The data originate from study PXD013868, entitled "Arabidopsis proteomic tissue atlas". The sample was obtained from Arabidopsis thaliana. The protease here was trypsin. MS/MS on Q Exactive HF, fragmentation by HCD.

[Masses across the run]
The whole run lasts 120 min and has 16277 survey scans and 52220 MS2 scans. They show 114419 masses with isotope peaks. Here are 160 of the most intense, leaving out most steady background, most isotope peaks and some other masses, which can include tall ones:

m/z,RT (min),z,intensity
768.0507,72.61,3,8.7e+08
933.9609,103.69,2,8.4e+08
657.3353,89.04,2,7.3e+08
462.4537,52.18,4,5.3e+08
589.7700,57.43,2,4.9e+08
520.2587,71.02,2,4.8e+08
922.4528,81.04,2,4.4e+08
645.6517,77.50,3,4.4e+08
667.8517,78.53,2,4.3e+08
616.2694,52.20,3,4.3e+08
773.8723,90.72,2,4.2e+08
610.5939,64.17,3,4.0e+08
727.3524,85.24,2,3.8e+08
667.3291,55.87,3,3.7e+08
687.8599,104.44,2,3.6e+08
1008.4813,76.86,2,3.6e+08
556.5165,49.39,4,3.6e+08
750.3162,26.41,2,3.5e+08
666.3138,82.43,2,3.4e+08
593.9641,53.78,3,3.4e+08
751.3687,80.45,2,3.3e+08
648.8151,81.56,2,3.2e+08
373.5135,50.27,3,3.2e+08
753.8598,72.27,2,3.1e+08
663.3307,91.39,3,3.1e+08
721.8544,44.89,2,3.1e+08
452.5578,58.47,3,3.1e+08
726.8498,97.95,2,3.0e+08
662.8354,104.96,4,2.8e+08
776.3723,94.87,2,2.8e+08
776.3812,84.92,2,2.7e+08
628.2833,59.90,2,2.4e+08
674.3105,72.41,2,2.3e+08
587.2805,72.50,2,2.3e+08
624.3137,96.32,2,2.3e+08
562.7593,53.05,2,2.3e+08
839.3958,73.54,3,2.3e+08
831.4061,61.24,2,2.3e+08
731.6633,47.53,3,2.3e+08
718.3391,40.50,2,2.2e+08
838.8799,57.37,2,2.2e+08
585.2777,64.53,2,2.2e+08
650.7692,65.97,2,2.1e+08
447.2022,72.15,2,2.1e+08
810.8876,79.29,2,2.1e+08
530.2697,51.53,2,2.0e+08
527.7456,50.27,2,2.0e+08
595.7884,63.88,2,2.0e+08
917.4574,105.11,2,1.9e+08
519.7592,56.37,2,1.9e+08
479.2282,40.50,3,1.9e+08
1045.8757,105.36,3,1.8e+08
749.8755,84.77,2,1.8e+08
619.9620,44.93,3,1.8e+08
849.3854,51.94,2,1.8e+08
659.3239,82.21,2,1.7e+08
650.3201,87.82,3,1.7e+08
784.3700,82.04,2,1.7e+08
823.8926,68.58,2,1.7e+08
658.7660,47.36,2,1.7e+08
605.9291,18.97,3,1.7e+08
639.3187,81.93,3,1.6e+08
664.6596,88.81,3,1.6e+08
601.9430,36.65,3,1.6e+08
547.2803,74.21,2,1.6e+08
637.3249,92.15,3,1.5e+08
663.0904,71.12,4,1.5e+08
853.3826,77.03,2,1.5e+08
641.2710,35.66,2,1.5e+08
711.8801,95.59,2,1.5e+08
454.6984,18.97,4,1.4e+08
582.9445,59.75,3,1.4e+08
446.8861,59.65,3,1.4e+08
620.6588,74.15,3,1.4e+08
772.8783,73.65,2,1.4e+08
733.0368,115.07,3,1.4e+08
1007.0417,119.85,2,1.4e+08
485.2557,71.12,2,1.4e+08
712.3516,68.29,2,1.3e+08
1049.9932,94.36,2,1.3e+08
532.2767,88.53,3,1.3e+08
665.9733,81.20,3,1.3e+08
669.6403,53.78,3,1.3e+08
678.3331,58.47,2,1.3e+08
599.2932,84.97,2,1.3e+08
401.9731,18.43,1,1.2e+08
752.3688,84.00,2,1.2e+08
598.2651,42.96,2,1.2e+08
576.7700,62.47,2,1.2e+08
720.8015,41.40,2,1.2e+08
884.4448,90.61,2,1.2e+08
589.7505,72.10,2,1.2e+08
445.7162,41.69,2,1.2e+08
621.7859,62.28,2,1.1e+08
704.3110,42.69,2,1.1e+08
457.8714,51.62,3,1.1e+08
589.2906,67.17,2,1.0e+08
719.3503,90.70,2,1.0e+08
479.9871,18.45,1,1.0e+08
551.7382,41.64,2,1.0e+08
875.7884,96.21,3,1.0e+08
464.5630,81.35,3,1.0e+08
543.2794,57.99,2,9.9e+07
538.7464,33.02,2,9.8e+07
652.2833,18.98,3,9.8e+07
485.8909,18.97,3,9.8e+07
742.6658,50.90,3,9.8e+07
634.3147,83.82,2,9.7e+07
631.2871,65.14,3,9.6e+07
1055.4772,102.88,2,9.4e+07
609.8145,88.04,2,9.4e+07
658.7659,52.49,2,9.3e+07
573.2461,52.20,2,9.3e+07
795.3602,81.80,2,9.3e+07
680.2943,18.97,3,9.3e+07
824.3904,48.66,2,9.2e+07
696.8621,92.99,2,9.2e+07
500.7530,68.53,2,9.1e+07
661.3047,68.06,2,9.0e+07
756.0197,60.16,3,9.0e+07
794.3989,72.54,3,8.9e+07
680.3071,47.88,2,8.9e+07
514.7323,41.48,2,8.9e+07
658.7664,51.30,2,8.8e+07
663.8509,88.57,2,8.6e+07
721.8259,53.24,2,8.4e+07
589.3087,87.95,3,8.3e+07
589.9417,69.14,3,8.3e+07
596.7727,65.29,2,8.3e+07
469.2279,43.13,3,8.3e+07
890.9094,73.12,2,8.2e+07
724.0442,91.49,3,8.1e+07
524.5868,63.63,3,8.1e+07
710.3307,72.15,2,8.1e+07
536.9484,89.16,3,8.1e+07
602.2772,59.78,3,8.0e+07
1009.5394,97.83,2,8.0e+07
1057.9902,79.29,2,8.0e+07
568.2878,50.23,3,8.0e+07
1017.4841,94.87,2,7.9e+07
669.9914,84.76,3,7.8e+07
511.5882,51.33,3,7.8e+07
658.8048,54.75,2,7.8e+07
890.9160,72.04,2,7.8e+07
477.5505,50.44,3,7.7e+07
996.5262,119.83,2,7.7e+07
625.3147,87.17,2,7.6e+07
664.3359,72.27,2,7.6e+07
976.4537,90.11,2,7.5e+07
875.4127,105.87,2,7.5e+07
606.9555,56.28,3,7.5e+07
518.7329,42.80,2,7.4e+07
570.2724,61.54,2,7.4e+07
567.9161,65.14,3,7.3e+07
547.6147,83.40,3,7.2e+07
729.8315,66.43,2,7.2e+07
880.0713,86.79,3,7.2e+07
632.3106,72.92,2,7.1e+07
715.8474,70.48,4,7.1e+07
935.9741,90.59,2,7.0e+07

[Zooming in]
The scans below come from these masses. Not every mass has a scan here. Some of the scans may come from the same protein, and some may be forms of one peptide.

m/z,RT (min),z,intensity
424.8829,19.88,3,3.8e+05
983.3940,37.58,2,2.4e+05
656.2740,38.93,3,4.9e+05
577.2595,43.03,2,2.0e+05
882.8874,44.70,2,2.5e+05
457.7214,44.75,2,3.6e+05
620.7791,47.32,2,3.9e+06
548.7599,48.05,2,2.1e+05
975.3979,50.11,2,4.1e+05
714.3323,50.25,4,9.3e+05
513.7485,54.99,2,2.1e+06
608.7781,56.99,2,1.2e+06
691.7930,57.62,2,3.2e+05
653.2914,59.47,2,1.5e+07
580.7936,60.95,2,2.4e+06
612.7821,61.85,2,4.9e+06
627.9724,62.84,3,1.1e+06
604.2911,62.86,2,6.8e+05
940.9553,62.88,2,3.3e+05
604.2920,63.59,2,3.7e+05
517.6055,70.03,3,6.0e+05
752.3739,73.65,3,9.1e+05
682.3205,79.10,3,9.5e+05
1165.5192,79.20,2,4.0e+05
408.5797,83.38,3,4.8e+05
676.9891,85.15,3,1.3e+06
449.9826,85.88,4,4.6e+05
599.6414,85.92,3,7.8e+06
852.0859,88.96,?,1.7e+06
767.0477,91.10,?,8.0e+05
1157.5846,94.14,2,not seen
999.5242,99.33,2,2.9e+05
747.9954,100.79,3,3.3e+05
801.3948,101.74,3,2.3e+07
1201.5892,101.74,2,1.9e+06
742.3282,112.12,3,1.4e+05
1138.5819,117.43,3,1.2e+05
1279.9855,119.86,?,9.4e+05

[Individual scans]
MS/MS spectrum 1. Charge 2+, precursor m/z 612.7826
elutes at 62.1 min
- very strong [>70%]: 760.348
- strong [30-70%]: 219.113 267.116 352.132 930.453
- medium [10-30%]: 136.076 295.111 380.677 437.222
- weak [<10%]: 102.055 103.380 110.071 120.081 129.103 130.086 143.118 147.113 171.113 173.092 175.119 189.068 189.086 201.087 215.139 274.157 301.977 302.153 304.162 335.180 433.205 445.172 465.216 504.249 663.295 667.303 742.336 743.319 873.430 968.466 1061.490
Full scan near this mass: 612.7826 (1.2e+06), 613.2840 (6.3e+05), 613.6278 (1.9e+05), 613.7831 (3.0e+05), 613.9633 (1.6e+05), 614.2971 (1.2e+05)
Best candidate: YMGLPTEEER
Reliability: near certain
Other candidates: none close
From: Dipeptidyl peptidase IV-like protein (MOP9.8, Q9FNF6)
Assignments:
175.119 → y1
304.162 → y2
433.205 → y3
663.295 → y5
760.348 → y6
380.677 → y6 2+
873.430 → y7
437.222 → y7 2+
930.453 → y8
1061.490 → y9
295.111 → b2
352.132 → b3
465.216 → b4
742.336 → y6-H2O
743.319 → y6-NH3
267.116 → a2
143.118 → int. GL-CO
171.113 → int. GL
189.068 → int. MG
302.153 → int. MGL
102.055 → imm. E
136.076 → imm. Y

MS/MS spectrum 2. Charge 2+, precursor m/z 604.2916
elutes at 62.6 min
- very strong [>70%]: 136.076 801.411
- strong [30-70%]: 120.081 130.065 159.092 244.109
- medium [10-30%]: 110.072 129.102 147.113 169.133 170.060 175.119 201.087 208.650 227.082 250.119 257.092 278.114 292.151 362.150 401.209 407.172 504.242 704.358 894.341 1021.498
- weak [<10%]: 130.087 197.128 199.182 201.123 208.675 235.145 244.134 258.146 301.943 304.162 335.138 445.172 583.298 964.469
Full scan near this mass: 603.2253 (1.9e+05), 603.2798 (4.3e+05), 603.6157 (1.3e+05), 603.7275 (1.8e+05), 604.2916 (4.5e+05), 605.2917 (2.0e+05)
Best candidate: WGYPVTAEER
Reliability: near certain
Other candidates: none close
From: At1g34640 (At1g34640, Q9LNM6)
Assignments:
175.119 → y1
304.162 → y2
504.242 → y4
704.358 → y6
801.411 → y7
401.209 → y7 2+
964.469 → y8
1021.498 → y9
244.109 → b2
407.172 → b3
169.133 → int. PV-CO
197.128 → int. PV
201.087 → int. AE
201.123 → int. VT
136.076 → imm. Y
159.092 → imm. W

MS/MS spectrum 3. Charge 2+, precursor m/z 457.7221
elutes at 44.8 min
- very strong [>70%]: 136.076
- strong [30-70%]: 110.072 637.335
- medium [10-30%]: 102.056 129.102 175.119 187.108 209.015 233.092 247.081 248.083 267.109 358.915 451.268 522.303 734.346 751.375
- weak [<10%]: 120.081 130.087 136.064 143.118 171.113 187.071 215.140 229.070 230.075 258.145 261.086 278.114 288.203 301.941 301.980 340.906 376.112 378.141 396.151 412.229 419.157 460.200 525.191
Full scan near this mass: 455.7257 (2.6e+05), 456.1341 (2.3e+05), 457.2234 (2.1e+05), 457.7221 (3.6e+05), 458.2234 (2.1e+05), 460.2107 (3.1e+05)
Best candidate: YNDAYLR
Reliability: near certain
Other candidates: none close
From: Phragmoplastin DRP1B (DRP1B, Q84XF3)
Assignments:
175.119 → y1
288.203 → y2
451.268 → y3
522.303 → y4
637.335 → y5
751.375 → y6
278.114 → b2
734.346 → y6-NH3
261.086 → b2-NH3
376.112 → b3-NH3
187.071 → int. DA
136.076 → imm. Y

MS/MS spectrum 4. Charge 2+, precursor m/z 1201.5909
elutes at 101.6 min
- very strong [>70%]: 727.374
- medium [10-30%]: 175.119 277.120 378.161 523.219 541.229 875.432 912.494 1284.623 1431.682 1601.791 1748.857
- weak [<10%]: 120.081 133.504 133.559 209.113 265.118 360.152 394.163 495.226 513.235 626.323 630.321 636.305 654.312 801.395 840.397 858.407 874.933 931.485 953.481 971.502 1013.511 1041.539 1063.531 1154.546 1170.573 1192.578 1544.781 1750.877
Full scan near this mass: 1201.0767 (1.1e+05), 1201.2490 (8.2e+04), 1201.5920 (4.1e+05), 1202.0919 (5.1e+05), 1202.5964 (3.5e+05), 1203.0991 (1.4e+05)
Best candidate: FETYIFGLFNEEGKPGPTAER
Reliability: near certain
Other candidates: none close
From: glucan endo-1,3-beta-D-glucosidase (AXX17_At3g50020, A0A178VAF7)
Assignments:
175.119 → y1
630.321 → y6
727.374 → y7
912.494 → y9
1041.539 → y10
1170.573 → y11
1284.623 → y12
1431.682 → y13
1544.781 → y14
1601.791 → y15
1748.857 → y16
874.933 → y16 2+
931.485 → y17 2+
1063.531 → y19 2+
277.120 → b2
378.161 → b3
541.229 → b4
654.312 → b5
801.395 → b6
858.407 → b7
971.502 → b8
360.152 → b3-H2O
523.219 → b4-H2O
636.305 → b5-H2O
840.397 → b7-H2O
953.481 → b8-H2O
513.235 → a4
626.323 → a5
1192.578 → precursor-H2O 2+
265.118 → int. TY
394.163 → int. ETY
120.081 → imm. F
875.432 → y16 2+ isotope

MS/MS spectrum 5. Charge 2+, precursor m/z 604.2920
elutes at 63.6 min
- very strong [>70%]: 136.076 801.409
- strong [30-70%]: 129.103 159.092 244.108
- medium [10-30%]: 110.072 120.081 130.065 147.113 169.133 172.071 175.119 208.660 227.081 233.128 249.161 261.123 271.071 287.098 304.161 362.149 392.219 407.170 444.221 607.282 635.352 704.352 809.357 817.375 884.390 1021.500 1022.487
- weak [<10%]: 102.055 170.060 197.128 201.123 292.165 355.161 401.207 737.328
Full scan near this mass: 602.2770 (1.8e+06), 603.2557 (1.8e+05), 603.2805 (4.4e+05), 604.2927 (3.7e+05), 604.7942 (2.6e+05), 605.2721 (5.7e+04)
The same precursor as scan 2. Shared peaks include scan 2's b2, b3, y1, y2, y7, y7 2+ and y9.
Best candidate: WGYPVTAEER
Reliability: near certain
Other candidates: none close
From: At1g34640 (At1g34640, Q9LNM6)
Assignments:
175.119 → y1
304.161 → y2
801.409 → y7
401.207 → y7 2+
1021.500 → y9
244.108 → b2
407.170 → b3
704.352 → b6
169.133 → int. PV-CO
197.128 → int. PV
201.123 → int. VT
233.128 → int. YP-CO
261.123 → int. YP
102.055 → imm. E
136.076 → imm. Y
159.092 → imm. W

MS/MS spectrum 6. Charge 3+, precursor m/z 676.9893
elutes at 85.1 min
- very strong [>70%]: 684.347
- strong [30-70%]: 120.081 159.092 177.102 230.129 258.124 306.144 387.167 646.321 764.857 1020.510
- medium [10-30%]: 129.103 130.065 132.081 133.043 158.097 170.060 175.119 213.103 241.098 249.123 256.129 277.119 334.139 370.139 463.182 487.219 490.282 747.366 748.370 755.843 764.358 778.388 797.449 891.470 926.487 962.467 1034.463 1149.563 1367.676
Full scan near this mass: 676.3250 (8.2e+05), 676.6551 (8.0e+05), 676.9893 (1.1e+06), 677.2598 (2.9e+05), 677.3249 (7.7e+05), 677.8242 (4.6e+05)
Best candidate: WAELC[Carbamidomethyl]PSEQEIGHALMR picked at isotope +2
Reliability: near certain
Other candidates: none close
From: Spatacsin carboxy-terminus protein (At4g39420, F4JW20)
Assignments:
175.119 → y1
490.282 → y4
797.449 → y7
926.487 → y8
1367.676 → y12
684.347 → y12 2+
764.358 → y13 2+
258.124 → b2
387.167 → b3
755.843 → y13-NH3 2+
230.129 → a2
133.043 → imm. C(cam)
159.092 → imm. W
764.857 → y13 2+ isotope

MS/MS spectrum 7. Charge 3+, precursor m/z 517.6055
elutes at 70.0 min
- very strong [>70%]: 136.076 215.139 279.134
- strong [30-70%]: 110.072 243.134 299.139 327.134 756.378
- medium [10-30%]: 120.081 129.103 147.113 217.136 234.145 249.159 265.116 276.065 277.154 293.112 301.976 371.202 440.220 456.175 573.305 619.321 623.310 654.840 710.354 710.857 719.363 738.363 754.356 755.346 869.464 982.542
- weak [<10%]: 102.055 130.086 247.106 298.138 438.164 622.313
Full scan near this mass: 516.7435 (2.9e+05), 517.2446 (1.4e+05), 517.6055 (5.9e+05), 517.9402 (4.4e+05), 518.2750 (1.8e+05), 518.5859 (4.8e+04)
Best candidate: IEYYLLHTFHSK
Reliability: near certain
Other candidates: none close
From: DNA polymerase alpha catalytic subunit (POLA, Q9FHA3)
Assignments:
147.113 → y1
234.145 → y2
371.202 → y3
619.321 → y5
756.378 → y6
869.464 → y7
982.542 → y8
573.305 → y9 2+
654.840 → y10 2+
719.363 → y11 2+
243.134 → b2
129.103 → y1-H2O
130.086 → y1-NH3
738.363 → y6-H2O
710.354 → y11-H2O 2+
215.139 → a2
249.159 → int. YL-CO
265.116 → int. EY-CO
277.154 → int. YL
293.112 → int. EY
299.139 → int. YY-CO
327.134 → int. YY
438.164 → int. EYY-H2O
440.220 → int. YYL
456.175 → int. EYY
102.055 → imm. E
110.072 → imm. H
120.081 → imm. F
136.076 → imm. Y
710.857 → y11-H2O 2+ isotope

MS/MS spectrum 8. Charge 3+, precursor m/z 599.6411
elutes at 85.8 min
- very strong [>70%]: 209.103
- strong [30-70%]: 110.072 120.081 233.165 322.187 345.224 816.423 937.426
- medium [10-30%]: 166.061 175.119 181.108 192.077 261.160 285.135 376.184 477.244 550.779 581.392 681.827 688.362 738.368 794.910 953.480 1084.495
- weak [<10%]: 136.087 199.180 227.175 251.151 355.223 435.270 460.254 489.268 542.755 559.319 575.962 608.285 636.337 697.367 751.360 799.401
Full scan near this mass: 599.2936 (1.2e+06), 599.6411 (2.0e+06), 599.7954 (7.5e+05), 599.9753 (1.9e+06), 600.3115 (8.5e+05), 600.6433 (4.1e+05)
Best candidate: AHLLFDFHQEVDGLR
Reliability: near certain
Other candidates: none close
From: Adenylosuccinate synthetase, chloroplastic (PURA, Q96529)
Assignments:
175.119 → y1
345.224 → y3
460.254 → y4
559.319 → y5
688.362 → y6
816.423 → y7
953.480 → y8
477.244 → y8 2+
550.779 → y9 2+
608.285 → y10 2+
681.827 → y11 2+
738.368 → y12 2+
794.910 → y13 2+
575.962 → y14 3+
209.103 → b2
322.187 → b3
435.270 → b4
697.367 → b6
799.401 → y7-NH3
181.108 → a2
199.180 → int. LL-CO
227.175 → int. LL
251.151 → int. HL
285.135 → int. FH
110.072 → imm. H
120.081 → imm. F
Likely co-fragmented peptide: IFGEDFLNDK, charge 2, m/z 599.29; its peaks: b2 261.160, y3 376.184, y4 489.268, y5 636.337, y6 751.360, y8 937.426, y9 1084.495

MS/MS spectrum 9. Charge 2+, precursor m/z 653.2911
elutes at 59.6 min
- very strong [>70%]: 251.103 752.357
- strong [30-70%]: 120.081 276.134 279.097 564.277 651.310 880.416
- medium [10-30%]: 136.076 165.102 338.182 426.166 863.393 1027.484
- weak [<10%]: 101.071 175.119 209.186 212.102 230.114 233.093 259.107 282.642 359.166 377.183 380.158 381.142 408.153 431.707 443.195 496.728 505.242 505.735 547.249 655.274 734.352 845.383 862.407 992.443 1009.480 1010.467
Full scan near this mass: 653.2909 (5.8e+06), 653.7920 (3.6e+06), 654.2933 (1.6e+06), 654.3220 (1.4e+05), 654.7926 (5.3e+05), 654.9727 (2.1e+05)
Best candidate: DYFQTSPEYR
Reliability: near certain
Other candidates: none close
From: Phragmoplastin DRP1B (DRP1B, Q84XF3)
Assignments:
175.119 → y1
338.182 → y2
564.277 → y4
651.310 → y5
752.357 → y6
880.416 → y7
1027.484 → y8
279.097 → b2
426.166 → b3
655.274 → b5
547.249 → y4-NH3
734.352 → y6-H2O
862.407 → y7-H2O
863.393 → y7-NH3
431.707 → y7-H2O 2+
1009.480 → y8-H2O
1010.467 → y8-NH3
505.242 → y8-H2O 2+
505.735 → y8-NH3 2+
408.153 → b3-H2O
251.103 → a2
212.102 → int. QT-H2O
230.114 → int. QT
276.134 → int. FQ
377.183 → int. FQT
101.071 → imm. Q
120.081 → imm. F
136.076 → imm. Y

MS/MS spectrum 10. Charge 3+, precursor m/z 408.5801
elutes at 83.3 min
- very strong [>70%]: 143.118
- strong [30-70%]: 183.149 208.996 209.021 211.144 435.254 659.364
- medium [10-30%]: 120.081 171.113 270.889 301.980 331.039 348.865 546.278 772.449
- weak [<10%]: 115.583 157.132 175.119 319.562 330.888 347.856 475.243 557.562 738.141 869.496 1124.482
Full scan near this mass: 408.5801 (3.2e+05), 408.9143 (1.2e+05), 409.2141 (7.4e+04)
Best candidate: GILAPILAYHR
Reliability: near certain
Other candidates: none close
From: glucan endo-1,3-beta-D-glucosidase (AXX17_At3g50020, A0A178VAF7)
Assignments:
175.119 → y1
475.243 → y3
546.278 → y4
659.364 → y5
772.449 → y6
869.496 → y7
435.254 → y7 2+
171.113 → b2
143.118 → a2
183.149 → int. PI-CO
211.144 → int. PI

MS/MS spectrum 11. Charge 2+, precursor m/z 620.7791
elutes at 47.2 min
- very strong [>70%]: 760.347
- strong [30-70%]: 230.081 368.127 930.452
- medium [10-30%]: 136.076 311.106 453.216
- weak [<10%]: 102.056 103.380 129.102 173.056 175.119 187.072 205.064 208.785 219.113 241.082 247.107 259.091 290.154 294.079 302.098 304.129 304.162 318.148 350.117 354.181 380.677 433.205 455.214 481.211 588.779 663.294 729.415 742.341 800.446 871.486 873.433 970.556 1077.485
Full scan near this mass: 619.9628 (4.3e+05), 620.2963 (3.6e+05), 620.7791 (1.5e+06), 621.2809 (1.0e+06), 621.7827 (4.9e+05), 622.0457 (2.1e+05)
Compared with scan 1, the neutral mass is about 15.99 Da heavier. Recurring here: that scan's y1, y2, y3, y5, y6, y6 2+, y7 and y8. Moved by the same mass: scan 1's b2 to 311.106, b3 to 368.127, b4 to 481.211, y9 to 1077.485.
Best candidate: YM[Oxidation]GLPTEEER
Reliability: near certain
Other candidates: none close
From: Dipeptidyl peptidase IV-like protein (MOP9.8, Q9FNF6)
Assignments:
175.119 → y1
304.162 → y2
433.205 → y3
663.294 → y5
760.347 → y6
380.677 → y6 2+
873.433 → y7
930.452 → y8
1077.485 → y9
311.106 → b2
368.127 → b3
481.211 → b4
742.341 → y6-H2O
247.107 → b2-CH4SO
304.129 → b3-CH4SO
350.117 → b3-H2O
453.216 → a4
588.779 → precursor-CH4SO 2+
205.064 → int. M[Oxidation]G
241.082 → int. EE-H2O
259.091 → int. EE
318.148 → int. M[Oxidation]GL
102.056 → imm. E
136.076 → imm. Y
Likely co-fragmented peptide: DGEEGEEAAVAAPEEVKK, charge 3, m/z 619.96; its peaks: b2 173.056, b3 302.098, y6 729.415, y7 800.446, y8 871.486, y9 970.556

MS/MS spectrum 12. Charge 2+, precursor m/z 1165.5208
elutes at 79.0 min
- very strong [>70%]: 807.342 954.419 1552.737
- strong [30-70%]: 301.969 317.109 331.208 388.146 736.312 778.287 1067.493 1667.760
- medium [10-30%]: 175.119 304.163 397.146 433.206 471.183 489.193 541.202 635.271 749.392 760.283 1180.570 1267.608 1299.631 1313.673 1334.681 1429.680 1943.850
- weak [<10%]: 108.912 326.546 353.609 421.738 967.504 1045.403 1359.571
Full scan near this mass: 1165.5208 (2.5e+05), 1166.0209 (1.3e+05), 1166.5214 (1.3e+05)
Best candidate: SNDATSSDPSTSLLFATSDEER
Reliability: near certain
Other candidates: none close
From: DNA polymerase alpha catalytic subunit (POLA, Q9FHA3)
Assignments:
175.119 → y1
304.163 → y2
433.206 → y3
635.271 → y5
736.312 → y6
807.342 → y7
954.419 → y8
1067.493 → y9
1180.570 → y10
1267.608 → y11
1552.737 → y14
1667.760 → y15
317.109 → b3
388.146 → b4
489.193 → b5
778.287 → b8
471.183 → b5-H2O
760.283 → b8-H2O
1045.403 → b11-H2O
1359.571 → b14-NH3

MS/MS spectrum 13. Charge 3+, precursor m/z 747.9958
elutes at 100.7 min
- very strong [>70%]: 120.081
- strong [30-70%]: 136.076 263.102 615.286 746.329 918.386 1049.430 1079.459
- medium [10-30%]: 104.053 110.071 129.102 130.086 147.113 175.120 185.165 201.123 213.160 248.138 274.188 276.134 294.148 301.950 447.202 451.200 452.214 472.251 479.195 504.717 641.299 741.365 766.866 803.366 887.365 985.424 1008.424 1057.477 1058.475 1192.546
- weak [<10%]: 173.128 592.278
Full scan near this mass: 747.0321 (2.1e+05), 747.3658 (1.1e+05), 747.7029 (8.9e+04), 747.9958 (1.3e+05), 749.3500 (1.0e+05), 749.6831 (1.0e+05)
Best candidate: HVYTNMFDALMDSTYSAM[Oxidation]K picked at isotope +1
Reliability: near certain
Other candidates: none close
From: glucan endo-1,3-beta-D-glucosidase (AXX17_At3g50020, A0A178VAF7)
Assignments:
147.113 → y1
294.148 → y2
452.214 → y4
803.366 → y7
918.386 → y8
1049.430 → y9
615.286 → b5
746.329 → b6
447.202 → b7 2+
1008.424 → b8
504.717 → b8 2+
1079.459 → b9
1192.546 → b10
129.102 → y1-H2O
130.086 → y1-NH3
985.424 → y9-CH4SO
263.102 → int. FD
104.053 → imm. M
110.071 → imm. H
120.081 → imm. F
136.076 → imm. Y

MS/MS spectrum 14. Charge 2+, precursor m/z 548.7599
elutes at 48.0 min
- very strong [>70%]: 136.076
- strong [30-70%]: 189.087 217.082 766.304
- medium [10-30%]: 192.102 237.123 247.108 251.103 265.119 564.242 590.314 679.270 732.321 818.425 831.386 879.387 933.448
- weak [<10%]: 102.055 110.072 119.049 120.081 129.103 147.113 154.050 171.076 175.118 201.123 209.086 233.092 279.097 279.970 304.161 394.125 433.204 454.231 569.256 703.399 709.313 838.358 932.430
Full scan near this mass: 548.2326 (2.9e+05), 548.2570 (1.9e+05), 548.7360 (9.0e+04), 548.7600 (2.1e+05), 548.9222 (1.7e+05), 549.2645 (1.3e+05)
Best candidate: YDDINESLK
Reliability: near certain
Other candidates: none close
From: Spatacsin carboxy-terminus protein (At4g39420, F4JW20)
Assignments:
147.113 → y1
590.314 → y5
703.399 → y6
818.425 → y7
933.448 → y8
279.097 → b2
394.125 → b3
129.103 → y1-H2O
251.103 → a2
102.055 → imm. E
136.076 → imm. Y
Likely co-fragmented peptide: SELSDMEER, charge 2, m/z 548.23; its peaks: y1 175.118, b2 217.082, y2 304.161, y3 433.204, y4 564.242, y5 679.270, y6 766.304, y7 879.387

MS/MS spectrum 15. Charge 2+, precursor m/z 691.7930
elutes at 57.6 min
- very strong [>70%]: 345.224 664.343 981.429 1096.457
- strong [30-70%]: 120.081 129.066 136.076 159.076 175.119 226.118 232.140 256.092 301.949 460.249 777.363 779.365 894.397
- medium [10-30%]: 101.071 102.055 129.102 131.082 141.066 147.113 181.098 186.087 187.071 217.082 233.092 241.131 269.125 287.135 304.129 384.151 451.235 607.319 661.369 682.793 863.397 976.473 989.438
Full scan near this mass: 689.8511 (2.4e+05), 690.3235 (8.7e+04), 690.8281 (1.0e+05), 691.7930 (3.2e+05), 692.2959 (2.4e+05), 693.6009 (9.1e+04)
Best candidate: GAGTDSDDGFDLGR
Reliability: near certain
Other candidates: none close
From: Dihydrofolate synthetase (DHFS, F4JYE9)
Assignments:
175.119 → y1
232.140 → y2
345.224 → y3
460.249 → y4
607.319 → y5
664.343 → y6
779.365 → y7
894.397 → y8
981.429 → y9
1096.457 → y10
129.066 → b2
186.087 → b3
287.135 → b4
269.125 → b4-H2O
384.151 → b5-H2O
101.071 → a2
682.793 → precursor-H2O 2+
131.082 → int. GT-CO
141.066 → int. GT-H2O
159.076 → int. GT
217.082 → int. TD
120.081 → imm. F

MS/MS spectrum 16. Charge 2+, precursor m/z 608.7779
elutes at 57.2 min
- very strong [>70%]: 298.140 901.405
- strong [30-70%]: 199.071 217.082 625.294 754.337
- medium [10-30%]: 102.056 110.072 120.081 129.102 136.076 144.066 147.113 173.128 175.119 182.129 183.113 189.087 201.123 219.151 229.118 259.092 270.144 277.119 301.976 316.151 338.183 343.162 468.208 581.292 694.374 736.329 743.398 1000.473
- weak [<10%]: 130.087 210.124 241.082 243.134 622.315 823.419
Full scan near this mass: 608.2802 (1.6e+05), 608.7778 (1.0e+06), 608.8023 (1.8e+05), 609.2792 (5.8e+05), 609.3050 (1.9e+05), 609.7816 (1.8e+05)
Best candidate: DTVFEGTEYR
Reliability: near certain
Other candidates: none close
From: Ubiquitin-conjugating enzyme E2 19 (UBC19, Q9LJZ5) (or a close relative)
Assignments:
175.119 → y1
338.183 → y2
625.294 → y5
754.337 → y6
901.405 → y7
1000.473 → y8
217.082 → b2
316.151 → b3
736.329 → y6-H2O
199.071 → b2-H2O
298.140 → b3-H2O
189.087 → a2
173.128 → int. TV-CO
183.113 → int. TV-H2O
201.123 → int. TV
277.119 → int. FE
102.056 → imm. E
120.081 → imm. F
136.076 → imm. Y

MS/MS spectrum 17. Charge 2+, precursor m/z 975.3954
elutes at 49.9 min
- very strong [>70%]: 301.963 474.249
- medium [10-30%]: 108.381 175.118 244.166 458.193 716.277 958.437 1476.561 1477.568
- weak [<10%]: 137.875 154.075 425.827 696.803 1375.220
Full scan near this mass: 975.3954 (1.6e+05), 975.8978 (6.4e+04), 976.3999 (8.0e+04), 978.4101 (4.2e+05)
Best candidate: [Gln->pyro-Glu]-QGEMEEDTDTKNDPMAR
Reliability: toss-up
Other candidates: none close
From: hypothetical protein (At1g13690, A0A178WKP3), if the peptide is right
Assignments:
175.118 → y1
474.249 → y4
696.803 → y12 2+
1476.561 → b13
1477.568 → b13 isotope

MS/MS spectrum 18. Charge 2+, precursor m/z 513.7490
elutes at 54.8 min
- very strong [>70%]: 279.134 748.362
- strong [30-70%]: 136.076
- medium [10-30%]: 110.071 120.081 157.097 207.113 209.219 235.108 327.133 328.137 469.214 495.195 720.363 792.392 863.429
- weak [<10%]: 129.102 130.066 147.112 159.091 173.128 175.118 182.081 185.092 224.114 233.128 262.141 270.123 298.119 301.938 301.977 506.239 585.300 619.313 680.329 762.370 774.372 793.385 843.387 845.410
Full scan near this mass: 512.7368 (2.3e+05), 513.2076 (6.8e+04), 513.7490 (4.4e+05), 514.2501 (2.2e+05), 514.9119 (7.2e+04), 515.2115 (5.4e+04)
Best candidate: YADRLEPY
Reliability: near certain
Other candidates: none close
From: Adenylosuccinate synthetase, chloroplastic (PURA, Q96529)
Assignments:
182.081 → y1
279.134 → y2
792.392 → y6
863.429 → y7
235.108 → b2
506.239 → b4
619.313 → b5
748.362 → b6
845.410 → b7
774.372 → y6-H2O
207.113 → a2
720.363 → a6
136.076 → imm. Y

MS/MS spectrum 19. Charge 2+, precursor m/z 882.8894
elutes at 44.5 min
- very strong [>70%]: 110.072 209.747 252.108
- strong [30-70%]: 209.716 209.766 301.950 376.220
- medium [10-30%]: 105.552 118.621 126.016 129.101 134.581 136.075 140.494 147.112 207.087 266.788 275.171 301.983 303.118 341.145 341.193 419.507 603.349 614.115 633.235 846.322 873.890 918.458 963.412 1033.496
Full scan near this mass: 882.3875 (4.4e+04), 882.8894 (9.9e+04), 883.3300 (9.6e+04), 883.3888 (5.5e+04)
Best candidate: HNC[Carbamidomethyl]GYVDAEDQVTGAK picked at isotope +1
Reliability: very likely
Other candidates: none close
From: Dipeptidyl peptidase IV-like protein (MOP9.8, Q9FNF6)
Assignments:
147.112 → y1
275.171 → y3
376.220 → y4
603.349 → y6
918.458 → y9
1033.496 → y10
252.108 → b2
846.322 → b7
129.101 → y1-H2O
873.890 → precursor-NH3 2+
110.072 → imm. H
136.075 → imm. Y

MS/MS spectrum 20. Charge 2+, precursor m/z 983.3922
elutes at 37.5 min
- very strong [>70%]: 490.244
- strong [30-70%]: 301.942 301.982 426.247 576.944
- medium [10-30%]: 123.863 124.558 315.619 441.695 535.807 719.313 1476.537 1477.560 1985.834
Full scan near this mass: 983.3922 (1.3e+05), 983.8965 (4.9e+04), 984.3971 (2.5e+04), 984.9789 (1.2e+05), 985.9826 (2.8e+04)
Best candidate: [Gln->pyro-Glu]-QGEMEEDTDTKNDPM[Oxidation]AR
Reliability: toss-up
Other candidates: none close
From: hypothetical protein (At1g13690, A0A178WKP3), if the peptide is right
Assignments:
490.244 → y4
719.313 → y6
1476.537 → b13
426.247 → y4-CH4SO

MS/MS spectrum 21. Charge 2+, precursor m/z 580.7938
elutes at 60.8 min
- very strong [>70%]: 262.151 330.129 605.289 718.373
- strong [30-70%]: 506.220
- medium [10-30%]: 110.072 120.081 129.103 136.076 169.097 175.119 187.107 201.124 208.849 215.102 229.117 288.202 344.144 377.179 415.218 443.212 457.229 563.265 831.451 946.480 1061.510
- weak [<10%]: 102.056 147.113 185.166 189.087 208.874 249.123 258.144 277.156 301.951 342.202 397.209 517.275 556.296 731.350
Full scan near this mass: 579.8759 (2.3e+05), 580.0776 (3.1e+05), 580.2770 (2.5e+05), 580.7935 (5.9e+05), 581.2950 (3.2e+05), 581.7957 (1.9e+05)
Best candidate: VDDLLVEDSR
Reliability: near certain
Other candidates: none close
From: Geranyl geranyl reductase 2 (T10C21.70, Q9SUH4)
Assignments:
175.119 → y1
262.151 → y2
377.179 → y3
506.220 → y4
605.289 → y5
718.373 → y6
831.451 → y7
946.480 → y8
1061.510 → y9
215.102 → b2
330.129 → b3
443.212 → b4
556.296 → b5
187.107 → a2
415.218 → a4
201.124 → int. DL-CO
229.117 → int. DL
342.202 → int. DLL
344.144 → int. DDL
457.229 → int. DDLL
102.056 → imm. E

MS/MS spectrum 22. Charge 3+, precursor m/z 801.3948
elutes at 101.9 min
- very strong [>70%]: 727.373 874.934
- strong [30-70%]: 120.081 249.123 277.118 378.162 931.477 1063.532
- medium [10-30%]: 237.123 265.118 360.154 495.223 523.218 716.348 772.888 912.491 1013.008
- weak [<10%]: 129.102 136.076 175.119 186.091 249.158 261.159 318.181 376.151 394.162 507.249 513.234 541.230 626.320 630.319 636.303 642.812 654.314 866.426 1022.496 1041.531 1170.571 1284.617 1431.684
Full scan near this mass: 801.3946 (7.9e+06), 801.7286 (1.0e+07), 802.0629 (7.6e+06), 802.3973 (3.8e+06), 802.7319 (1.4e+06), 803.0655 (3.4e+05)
Same neutral mass as scan 4, at another charge and at about the same time. Shared peaks include that scan's y9, y10, y11, y12, y13, y16 2+, y17 2+ and y19 2+.
Best candidate: FETYIFGLFNEEGKPGPTAER
Reliability: near certain
Other candidates: none close
From: glucan endo-1,3-beta-D-glucosidase (AXX17_At3g50020, A0A178VAF7)
Assignments:
175.119 → y1
630.319 → y6
727.373 → y7
912.491 → y9
1041.531 → y10
1170.571 → y11
1284.617 → y12
642.812 → y12 2+
1431.684 → y13
716.348 → y13 2+
772.888 → y14 2+
874.934 → y16 2+
931.477 → y17 2+
1013.008 → y18 2+
1063.532 → y19 2+
277.118 → b2
378.162 → b3
541.230 → b4
654.314 → b5
866.426 → y16-NH3 2+
360.154 → b3-H2O
523.218 → b4-H2O
636.303 → b5-H2O
249.123 → a2
513.234 → a4
626.320 → a5
237.123 → int. TY-CO
261.159 → int. IF
265.118 → int. TY
318.181 → int. IFG
376.151 → int. ETY-H2O
394.162 → int. ETY
120.081 → imm. F
136.076 → imm. Y

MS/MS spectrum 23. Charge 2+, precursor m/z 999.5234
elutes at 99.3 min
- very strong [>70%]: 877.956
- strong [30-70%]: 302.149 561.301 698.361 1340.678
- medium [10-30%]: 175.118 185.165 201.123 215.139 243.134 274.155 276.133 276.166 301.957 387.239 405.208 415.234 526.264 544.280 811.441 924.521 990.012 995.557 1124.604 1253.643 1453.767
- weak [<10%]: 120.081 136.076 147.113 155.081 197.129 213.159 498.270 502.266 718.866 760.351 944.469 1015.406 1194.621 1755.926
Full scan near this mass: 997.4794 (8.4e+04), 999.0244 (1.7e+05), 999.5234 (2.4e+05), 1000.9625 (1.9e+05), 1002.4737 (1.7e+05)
Best candidate: ELPGFISEEALLHGVETR picked at isotope +1
Reliability: near certain
Other candidates: none close
From: Geranyl geranyl reductase 2 (T10C21.70, Q9SUH4)
Assignments:
175.118 → y1
276.166 → y2
405.208 → y3
561.301 → y5
698.361 → y6
811.441 → y7
924.521 → y8
995.557 → y9
1124.604 → y10
1253.643 → y11
1340.678 → y12
1453.767 → y13
877.956 → y16 2+
243.134 → b2
544.280 → b5
718.866 → b13 2+
526.264 → b5-H2O
215.139 → a2
990.012 → precursor-H2O 2+
155.081 → int. PG
201.123 → int. IS
302.149 → int. PGF
415.234 → int. LPGF
502.266 → int. PGFIS
120.081 → imm. F

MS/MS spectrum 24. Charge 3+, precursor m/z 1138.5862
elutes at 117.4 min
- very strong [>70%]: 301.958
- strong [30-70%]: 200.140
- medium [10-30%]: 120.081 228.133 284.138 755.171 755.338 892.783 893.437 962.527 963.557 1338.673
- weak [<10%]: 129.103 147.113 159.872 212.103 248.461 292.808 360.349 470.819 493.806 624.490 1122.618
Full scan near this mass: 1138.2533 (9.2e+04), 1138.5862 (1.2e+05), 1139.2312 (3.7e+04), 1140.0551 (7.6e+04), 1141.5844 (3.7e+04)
Best candidate: no confident match

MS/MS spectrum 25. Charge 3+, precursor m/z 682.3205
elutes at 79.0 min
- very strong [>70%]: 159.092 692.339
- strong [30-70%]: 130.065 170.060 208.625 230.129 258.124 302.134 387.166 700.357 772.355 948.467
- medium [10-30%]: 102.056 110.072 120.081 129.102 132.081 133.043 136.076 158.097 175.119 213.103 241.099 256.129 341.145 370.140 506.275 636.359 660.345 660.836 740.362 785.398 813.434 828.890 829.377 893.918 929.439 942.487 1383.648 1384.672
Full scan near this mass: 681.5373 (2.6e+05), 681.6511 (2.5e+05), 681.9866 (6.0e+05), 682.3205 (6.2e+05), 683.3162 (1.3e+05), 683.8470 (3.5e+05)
Best candidate: WAELC[Carbamidomethyl]PSEQEIGHALM[Oxidation]R picked at isotope +2
Reliability: near certain
Other candidates: none close
From: Spatacsin carboxy-terminus protein (At4g39420, F4JW20)
Assignments:
175.119 → y1
506.275 → y4
700.357 → y6
813.434 → y7
942.487 → y8
692.339 → y12 2+
772.355 → y13 2+
828.890 → y14 2+
258.124 → b2
387.166 → b3
636.359 → y6-CH4SO
230.129 → a2
102.056 → imm. E
110.072 → imm. H
133.043 → imm. C(cam)
159.092 → imm. W

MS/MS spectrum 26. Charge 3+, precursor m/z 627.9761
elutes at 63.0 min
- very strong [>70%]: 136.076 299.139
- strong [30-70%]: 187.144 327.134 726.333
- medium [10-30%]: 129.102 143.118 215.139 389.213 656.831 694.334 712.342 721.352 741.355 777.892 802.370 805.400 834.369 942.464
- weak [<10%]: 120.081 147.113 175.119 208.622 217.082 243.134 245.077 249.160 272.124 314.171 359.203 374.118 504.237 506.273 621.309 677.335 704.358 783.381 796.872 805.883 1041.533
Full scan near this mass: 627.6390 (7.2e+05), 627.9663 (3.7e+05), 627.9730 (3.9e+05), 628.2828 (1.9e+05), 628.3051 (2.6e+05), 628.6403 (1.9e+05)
Best candidate: YYIEAAEVHTSIDAGNK picked at isotope +1
Reliability: near certain
Other candidates: none close
From: Spatacsin carboxy-terminus protein (At4g39420, F4JW20)
Assignments:
147.113 → y1
389.213 → y4
504.237 → y5
704.358 → y7
805.400 → y8
942.464 → y9
1041.533 → y10
621.309 → y12 2+
656.831 → y13 2+
721.352 → y14 2+
777.892 → y15 2+
327.134 → b2
129.102 → y1-H2O
712.342 → y14-H2O 2+
299.139 → a2
215.139 → int. IE-CO
243.134 → int. IE
272.124 → int. EAA
314.171 → int. IEA
136.076 → imm. Y

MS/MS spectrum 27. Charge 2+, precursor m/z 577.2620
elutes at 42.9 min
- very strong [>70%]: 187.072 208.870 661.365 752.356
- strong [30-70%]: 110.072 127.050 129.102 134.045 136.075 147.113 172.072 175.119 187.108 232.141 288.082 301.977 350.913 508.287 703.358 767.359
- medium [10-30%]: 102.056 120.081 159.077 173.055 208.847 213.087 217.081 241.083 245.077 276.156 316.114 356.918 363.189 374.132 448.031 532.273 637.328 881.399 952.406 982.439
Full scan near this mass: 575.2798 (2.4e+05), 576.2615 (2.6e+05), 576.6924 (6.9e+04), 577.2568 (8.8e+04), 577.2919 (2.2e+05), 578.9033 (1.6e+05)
Best candidate: GNTEDEYLGR
Reliability: near certain
Other candidates: none close
From: Dipeptidyl peptidase IV-like protein (MOP9.8, Q9FNF6)
Assignments:
175.119 → y1
232.141 → y2
508.287 → y4
637.328 → y5
752.356 → y6
881.399 → y7
982.439 → y8
172.072 → b2
102.056 → imm. E
136.075 → imm. Y

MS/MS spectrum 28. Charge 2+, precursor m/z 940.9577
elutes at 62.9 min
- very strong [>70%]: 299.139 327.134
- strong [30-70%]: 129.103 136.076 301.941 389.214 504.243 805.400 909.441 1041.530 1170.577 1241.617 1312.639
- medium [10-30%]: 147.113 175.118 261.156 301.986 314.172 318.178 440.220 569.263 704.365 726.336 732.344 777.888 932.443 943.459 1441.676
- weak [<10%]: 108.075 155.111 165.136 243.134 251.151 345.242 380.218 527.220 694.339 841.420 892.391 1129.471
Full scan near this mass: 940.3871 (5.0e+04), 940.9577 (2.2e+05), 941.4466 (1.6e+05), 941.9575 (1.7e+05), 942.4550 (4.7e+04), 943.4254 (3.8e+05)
Best candidate: YYIEAAEVHTSIDAGNK
Reliability: near certain
Other candidates: none close
From: Spatacsin carboxy-terminus protein (At4g39420, F4JW20)
Assignments:
147.113 → y1
261.156 → y2
318.178 → y3
389.214 → y4
504.243 → y5
704.365 → y7
805.400 → y8
1041.530 → y10
1170.577 → y11
1241.617 → y12
1312.639 → y13
1441.676 → y14
777.888 → y15 2+
327.134 → b2
440.220 → b3
569.263 → b4
129.103 → y1-H2O
299.139 → a2
932.443 → precursor-NH3 2+
243.134 → int. IE
314.172 → int. IEA
136.076 → imm. Y

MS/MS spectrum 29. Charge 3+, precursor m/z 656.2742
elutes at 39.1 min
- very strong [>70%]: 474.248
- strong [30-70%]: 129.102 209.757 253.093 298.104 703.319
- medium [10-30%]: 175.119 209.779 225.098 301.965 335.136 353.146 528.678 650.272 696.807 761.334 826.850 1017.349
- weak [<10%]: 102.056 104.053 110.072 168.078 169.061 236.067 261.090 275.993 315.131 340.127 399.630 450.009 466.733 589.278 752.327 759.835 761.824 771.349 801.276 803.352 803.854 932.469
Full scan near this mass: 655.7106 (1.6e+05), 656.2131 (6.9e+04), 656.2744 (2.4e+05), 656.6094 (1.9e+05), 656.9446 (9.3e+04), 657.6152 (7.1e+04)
Best candidate: QGEMEEDTDTKNDPMAR
Reliability: near certain
Other candidates: none close
From: hypothetical protein (At1g13690, A0A178WKP3)
Assignments:
175.119 → y1
474.248 → y4
589.278 → y5
703.319 → y6
932.469 → y8
466.733 → y8 2+
696.807 → y12 2+
761.334 → y13 2+
826.850 → y14 2+
315.131 → b3
752.327 → y13-H2O 2+
168.078 → b2-H2O
169.061 → b2-NH3
298.104 → b3-NH3
801.276 → b7-H2O
1017.349 → b9-H2O
650.272 → precursor-H2O 3+
261.090 → int. EM
102.056 → imm. E
104.053 → imm. M

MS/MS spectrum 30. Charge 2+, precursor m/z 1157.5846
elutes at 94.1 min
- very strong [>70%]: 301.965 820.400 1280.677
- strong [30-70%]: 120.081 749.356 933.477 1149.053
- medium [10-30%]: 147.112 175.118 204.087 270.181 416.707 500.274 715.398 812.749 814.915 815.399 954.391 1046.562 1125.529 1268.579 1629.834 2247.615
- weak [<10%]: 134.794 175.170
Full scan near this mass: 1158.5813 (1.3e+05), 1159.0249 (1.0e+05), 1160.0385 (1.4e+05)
Best candidate: [Carbamyl]-LITEADGYQPHLIAPEQGYR
Reliability: toss-up
Other candidates: none close
From: Phragmoplastin DRP1B (DRP1B, Q84XF3), if the peptide is right
Assignments:
175.118 → y1
749.356 → y6
820.400 → y7
933.477 → y8
1046.562 → y9
1280.677 → y11
814.915 → y14 2+
270.181 → b2
500.274 → b4
1268.579 → b11
1149.053 → precursor-NH3 2+

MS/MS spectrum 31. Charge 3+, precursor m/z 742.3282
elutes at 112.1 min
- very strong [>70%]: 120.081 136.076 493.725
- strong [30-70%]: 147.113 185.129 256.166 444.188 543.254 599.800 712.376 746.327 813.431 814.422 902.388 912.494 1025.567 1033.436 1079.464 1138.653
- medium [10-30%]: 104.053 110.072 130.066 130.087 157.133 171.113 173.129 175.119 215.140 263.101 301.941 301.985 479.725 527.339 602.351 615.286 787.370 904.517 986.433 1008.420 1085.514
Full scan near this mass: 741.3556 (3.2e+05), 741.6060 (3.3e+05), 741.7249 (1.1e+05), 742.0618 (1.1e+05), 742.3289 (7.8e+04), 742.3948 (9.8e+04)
Best candidate: HVYTNMFDALMDSTYSAMK
Reliability: very likely
Other candidates: none close
From: glucan endo-1,3-beta-D-glucosidase (AXX17_At3g50020, A0A178VAF7)
Assignments:
147.113 → y1
787.370 → y7
902.388 → y8
1033.436 → y9
615.286 → b5
746.327 → b6
1008.420 → b8
1079.464 → b9
130.087 → y1-NH3
104.053 → imm. M
110.072 → imm. H
120.081 → imm. F
136.076 → imm. Y

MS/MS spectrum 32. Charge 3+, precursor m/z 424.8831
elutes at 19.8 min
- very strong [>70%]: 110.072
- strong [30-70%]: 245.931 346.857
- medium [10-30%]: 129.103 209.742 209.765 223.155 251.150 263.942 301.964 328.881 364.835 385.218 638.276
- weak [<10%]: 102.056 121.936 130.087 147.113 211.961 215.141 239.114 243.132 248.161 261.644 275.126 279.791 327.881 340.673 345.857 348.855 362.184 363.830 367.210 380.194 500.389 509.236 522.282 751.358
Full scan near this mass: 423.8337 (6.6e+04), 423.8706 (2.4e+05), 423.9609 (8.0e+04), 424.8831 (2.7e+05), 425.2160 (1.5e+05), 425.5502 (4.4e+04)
Best candidate: HIEEELHHTK
Reliability: near certain
Other candidates: none close
From: Spatacsin carboxy-terminus protein (At4g39420, F4JW20)
Assignments:
147.113 → y1
248.161 → y2
385.218 → y3
522.282 → y4
261.644 → y4 2+
251.150 → b2
380.194 → b3
509.236 → b4
638.276 → b5
751.358 → b6
129.103 → y1-H2O
130.087 → y1-NH3
367.210 → y3-H2O
362.184 → b3-H2O
223.155 → a2
215.141 → int. IE-CO
239.114 → int. HT
243.132 → int. IE
275.126 → int. HH
102.056 → imm. E
110.072 → imm. H

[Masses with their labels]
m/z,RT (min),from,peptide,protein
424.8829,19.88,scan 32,HIEEELHHTK,Spatacsin carboxy-terminus protein (F4JW20)
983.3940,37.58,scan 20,[Gln->pyro-Glu]-QGEMEEDTDTKNDPM[Oxidation]AR (uncertain),"hypothetical protein (A0A178WKP3), if the peptide is right"
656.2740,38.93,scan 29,QGEMEEDTDTKNDPMAR,hypothetical protein (A0A178WKP3)
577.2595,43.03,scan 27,GNTEDEYLGR,MOP9.8
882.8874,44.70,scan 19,HNC[Carbamidomethyl]GYVDAEDQVTGAK picked at isotope +1,MOP9.8
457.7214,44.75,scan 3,YNDAYLR,DRP1B
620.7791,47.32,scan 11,YM[Oxidation]GLPTEEER,MOP9.8
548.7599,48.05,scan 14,YDDINESLK,Spatacsin carboxy-terminus protein (F4JW20)
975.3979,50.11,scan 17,[Gln->pyro-Glu]-QGEMEEDTDTKNDPMAR (uncertain),"hypothetical protein (A0A178WKP3), if the peptide is right"
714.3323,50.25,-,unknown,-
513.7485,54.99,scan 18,YADRLEPY,PURA
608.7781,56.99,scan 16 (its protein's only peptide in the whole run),DTVFEGTEYR,UBC19 (or a close relative) (rests on one peptide)
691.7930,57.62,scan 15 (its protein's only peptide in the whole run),GAGTDSDDGFDLGR,DHFS (rests on one peptide)
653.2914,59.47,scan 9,DYFQTSPEYR,DRP1B
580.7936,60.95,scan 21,VDDLLVEDSR,T10C21.70
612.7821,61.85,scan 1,YMGLPTEEER,MOP9.8
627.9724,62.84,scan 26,YYIEAAEVHTSIDAGNK picked at isotope +1,Spatacsin carboxy-terminus protein (F4JW20)
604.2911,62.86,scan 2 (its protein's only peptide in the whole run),WGYPVTAEER,At1g34640 (Q9LNM6) (rests on one peptide)
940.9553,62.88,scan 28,YYIEAAEVHTSIDAGNK,Spatacsin carboxy-terminus protein (F4JW20)
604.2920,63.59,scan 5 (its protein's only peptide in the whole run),WGYPVTAEER,At1g34640 (Q9LNM6) (rests on one peptide)
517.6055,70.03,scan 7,IEYYLLHTFHSK,POLA
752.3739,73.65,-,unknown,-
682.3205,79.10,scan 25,WAELC[Carbamidomethyl]PSEQEIGHALM[Oxidation]R picked at isotope +2,Spatacsin carboxy-terminus protein (F4JW20)
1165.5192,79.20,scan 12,SNDATSSDPSTSLLFATSDEER,POLA
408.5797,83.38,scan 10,GILAPILAYHR,"glucan endo-1,3-beta-D-glucosidase (A0A178VAF7)"
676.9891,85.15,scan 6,WAELC[Carbamidomethyl]PSEQEIGHALMR picked at isotope +2,Spatacsin carboxy-terminus protein (F4JW20)
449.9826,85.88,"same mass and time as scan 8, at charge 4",AHLLFDFHQEVDGLR,PURA
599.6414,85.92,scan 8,AHLLFDFHQEVDGLR,PURA
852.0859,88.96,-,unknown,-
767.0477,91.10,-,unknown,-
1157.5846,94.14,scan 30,[Carbamyl]-LITEADGYQPHLIAPEQGYR (only a guess),"DRP1B, if the peptide is right"
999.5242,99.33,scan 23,ELPGFISEEALLHGVETR picked at isotope +1,T10C21.70
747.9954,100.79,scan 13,HVYTNMFDALMDSTYSAM[Oxidation]K picked at isotope +1,"glucan endo-1,3-beta-D-glucosidase (A0A178VAF7)"
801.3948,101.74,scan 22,FETYIFGLFNEEGKPGPTAER,"glucan endo-1,3-beta-D-glucosidase (A0A178VAF7)"
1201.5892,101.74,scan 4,FETYIFGLFNEEGKPGPTAER,"glucan endo-1,3-beta-D-glucosidase (A0A178VAF7)"
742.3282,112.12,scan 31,HVYTNMFDALMDSTYSAMK,"glucan endo-1,3-beta-D-glucosidase (A0A178VAF7)"
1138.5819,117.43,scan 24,unknown,-
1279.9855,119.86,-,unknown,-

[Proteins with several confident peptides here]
- Scans 1, 11, 19 and 27: 3 peptides of Dipeptidyl peptidase IV-like protein (MOP9.8, Q9FNF6). These scans cover residues 277-286, 581-596 and 655-664 of its 746 residues.
- Scans 3 and 9: 2 peptides of Phragmoplastin DRP1B (DRP1B, Q84XF3). These scans cover residues 263-272 and 513-519 of its 610 residues. Scan 30 may belong here too.
- Scans 4, 10, 13, 22 and 31: 3 peptides of glucan endo-1,3-beta-D-glucosidase (AXX17_At3g50020, A0A178VAF7). These scans cover residues 184-194, 234-252 and 306-326 of its 449 residues.
- Scans 6, 14, 25, 26, 28 and 32: 4 peptides of Spatacsin carboxy-terminus protein (At4g39420, F4JW20). These scans cover residues 787-795, 1665-1674, 2792-2808 and 2979-2995 of its 3184 residues.
- Scans 7 and 12: 2 peptides of DNA polymerase alpha catalytic subunit (POLA, Q9FHA3). These scans cover residues 830-841 and 1301-1322 of its 1524 residues.
- Scans 8 and 18: 2 peptides of Adenylosuccinate synthetase, chloroplastic (PURA, Q96529). These scans cover residues 169-183 and 258-265 of its 490 residues.
- Scans 21 and 23: 2 peptides of Geranyl geranyl reductase 2 (T10C21.70, Q9SUH4). These scans cover residues 414-423 and 669-686 of its 761 residues.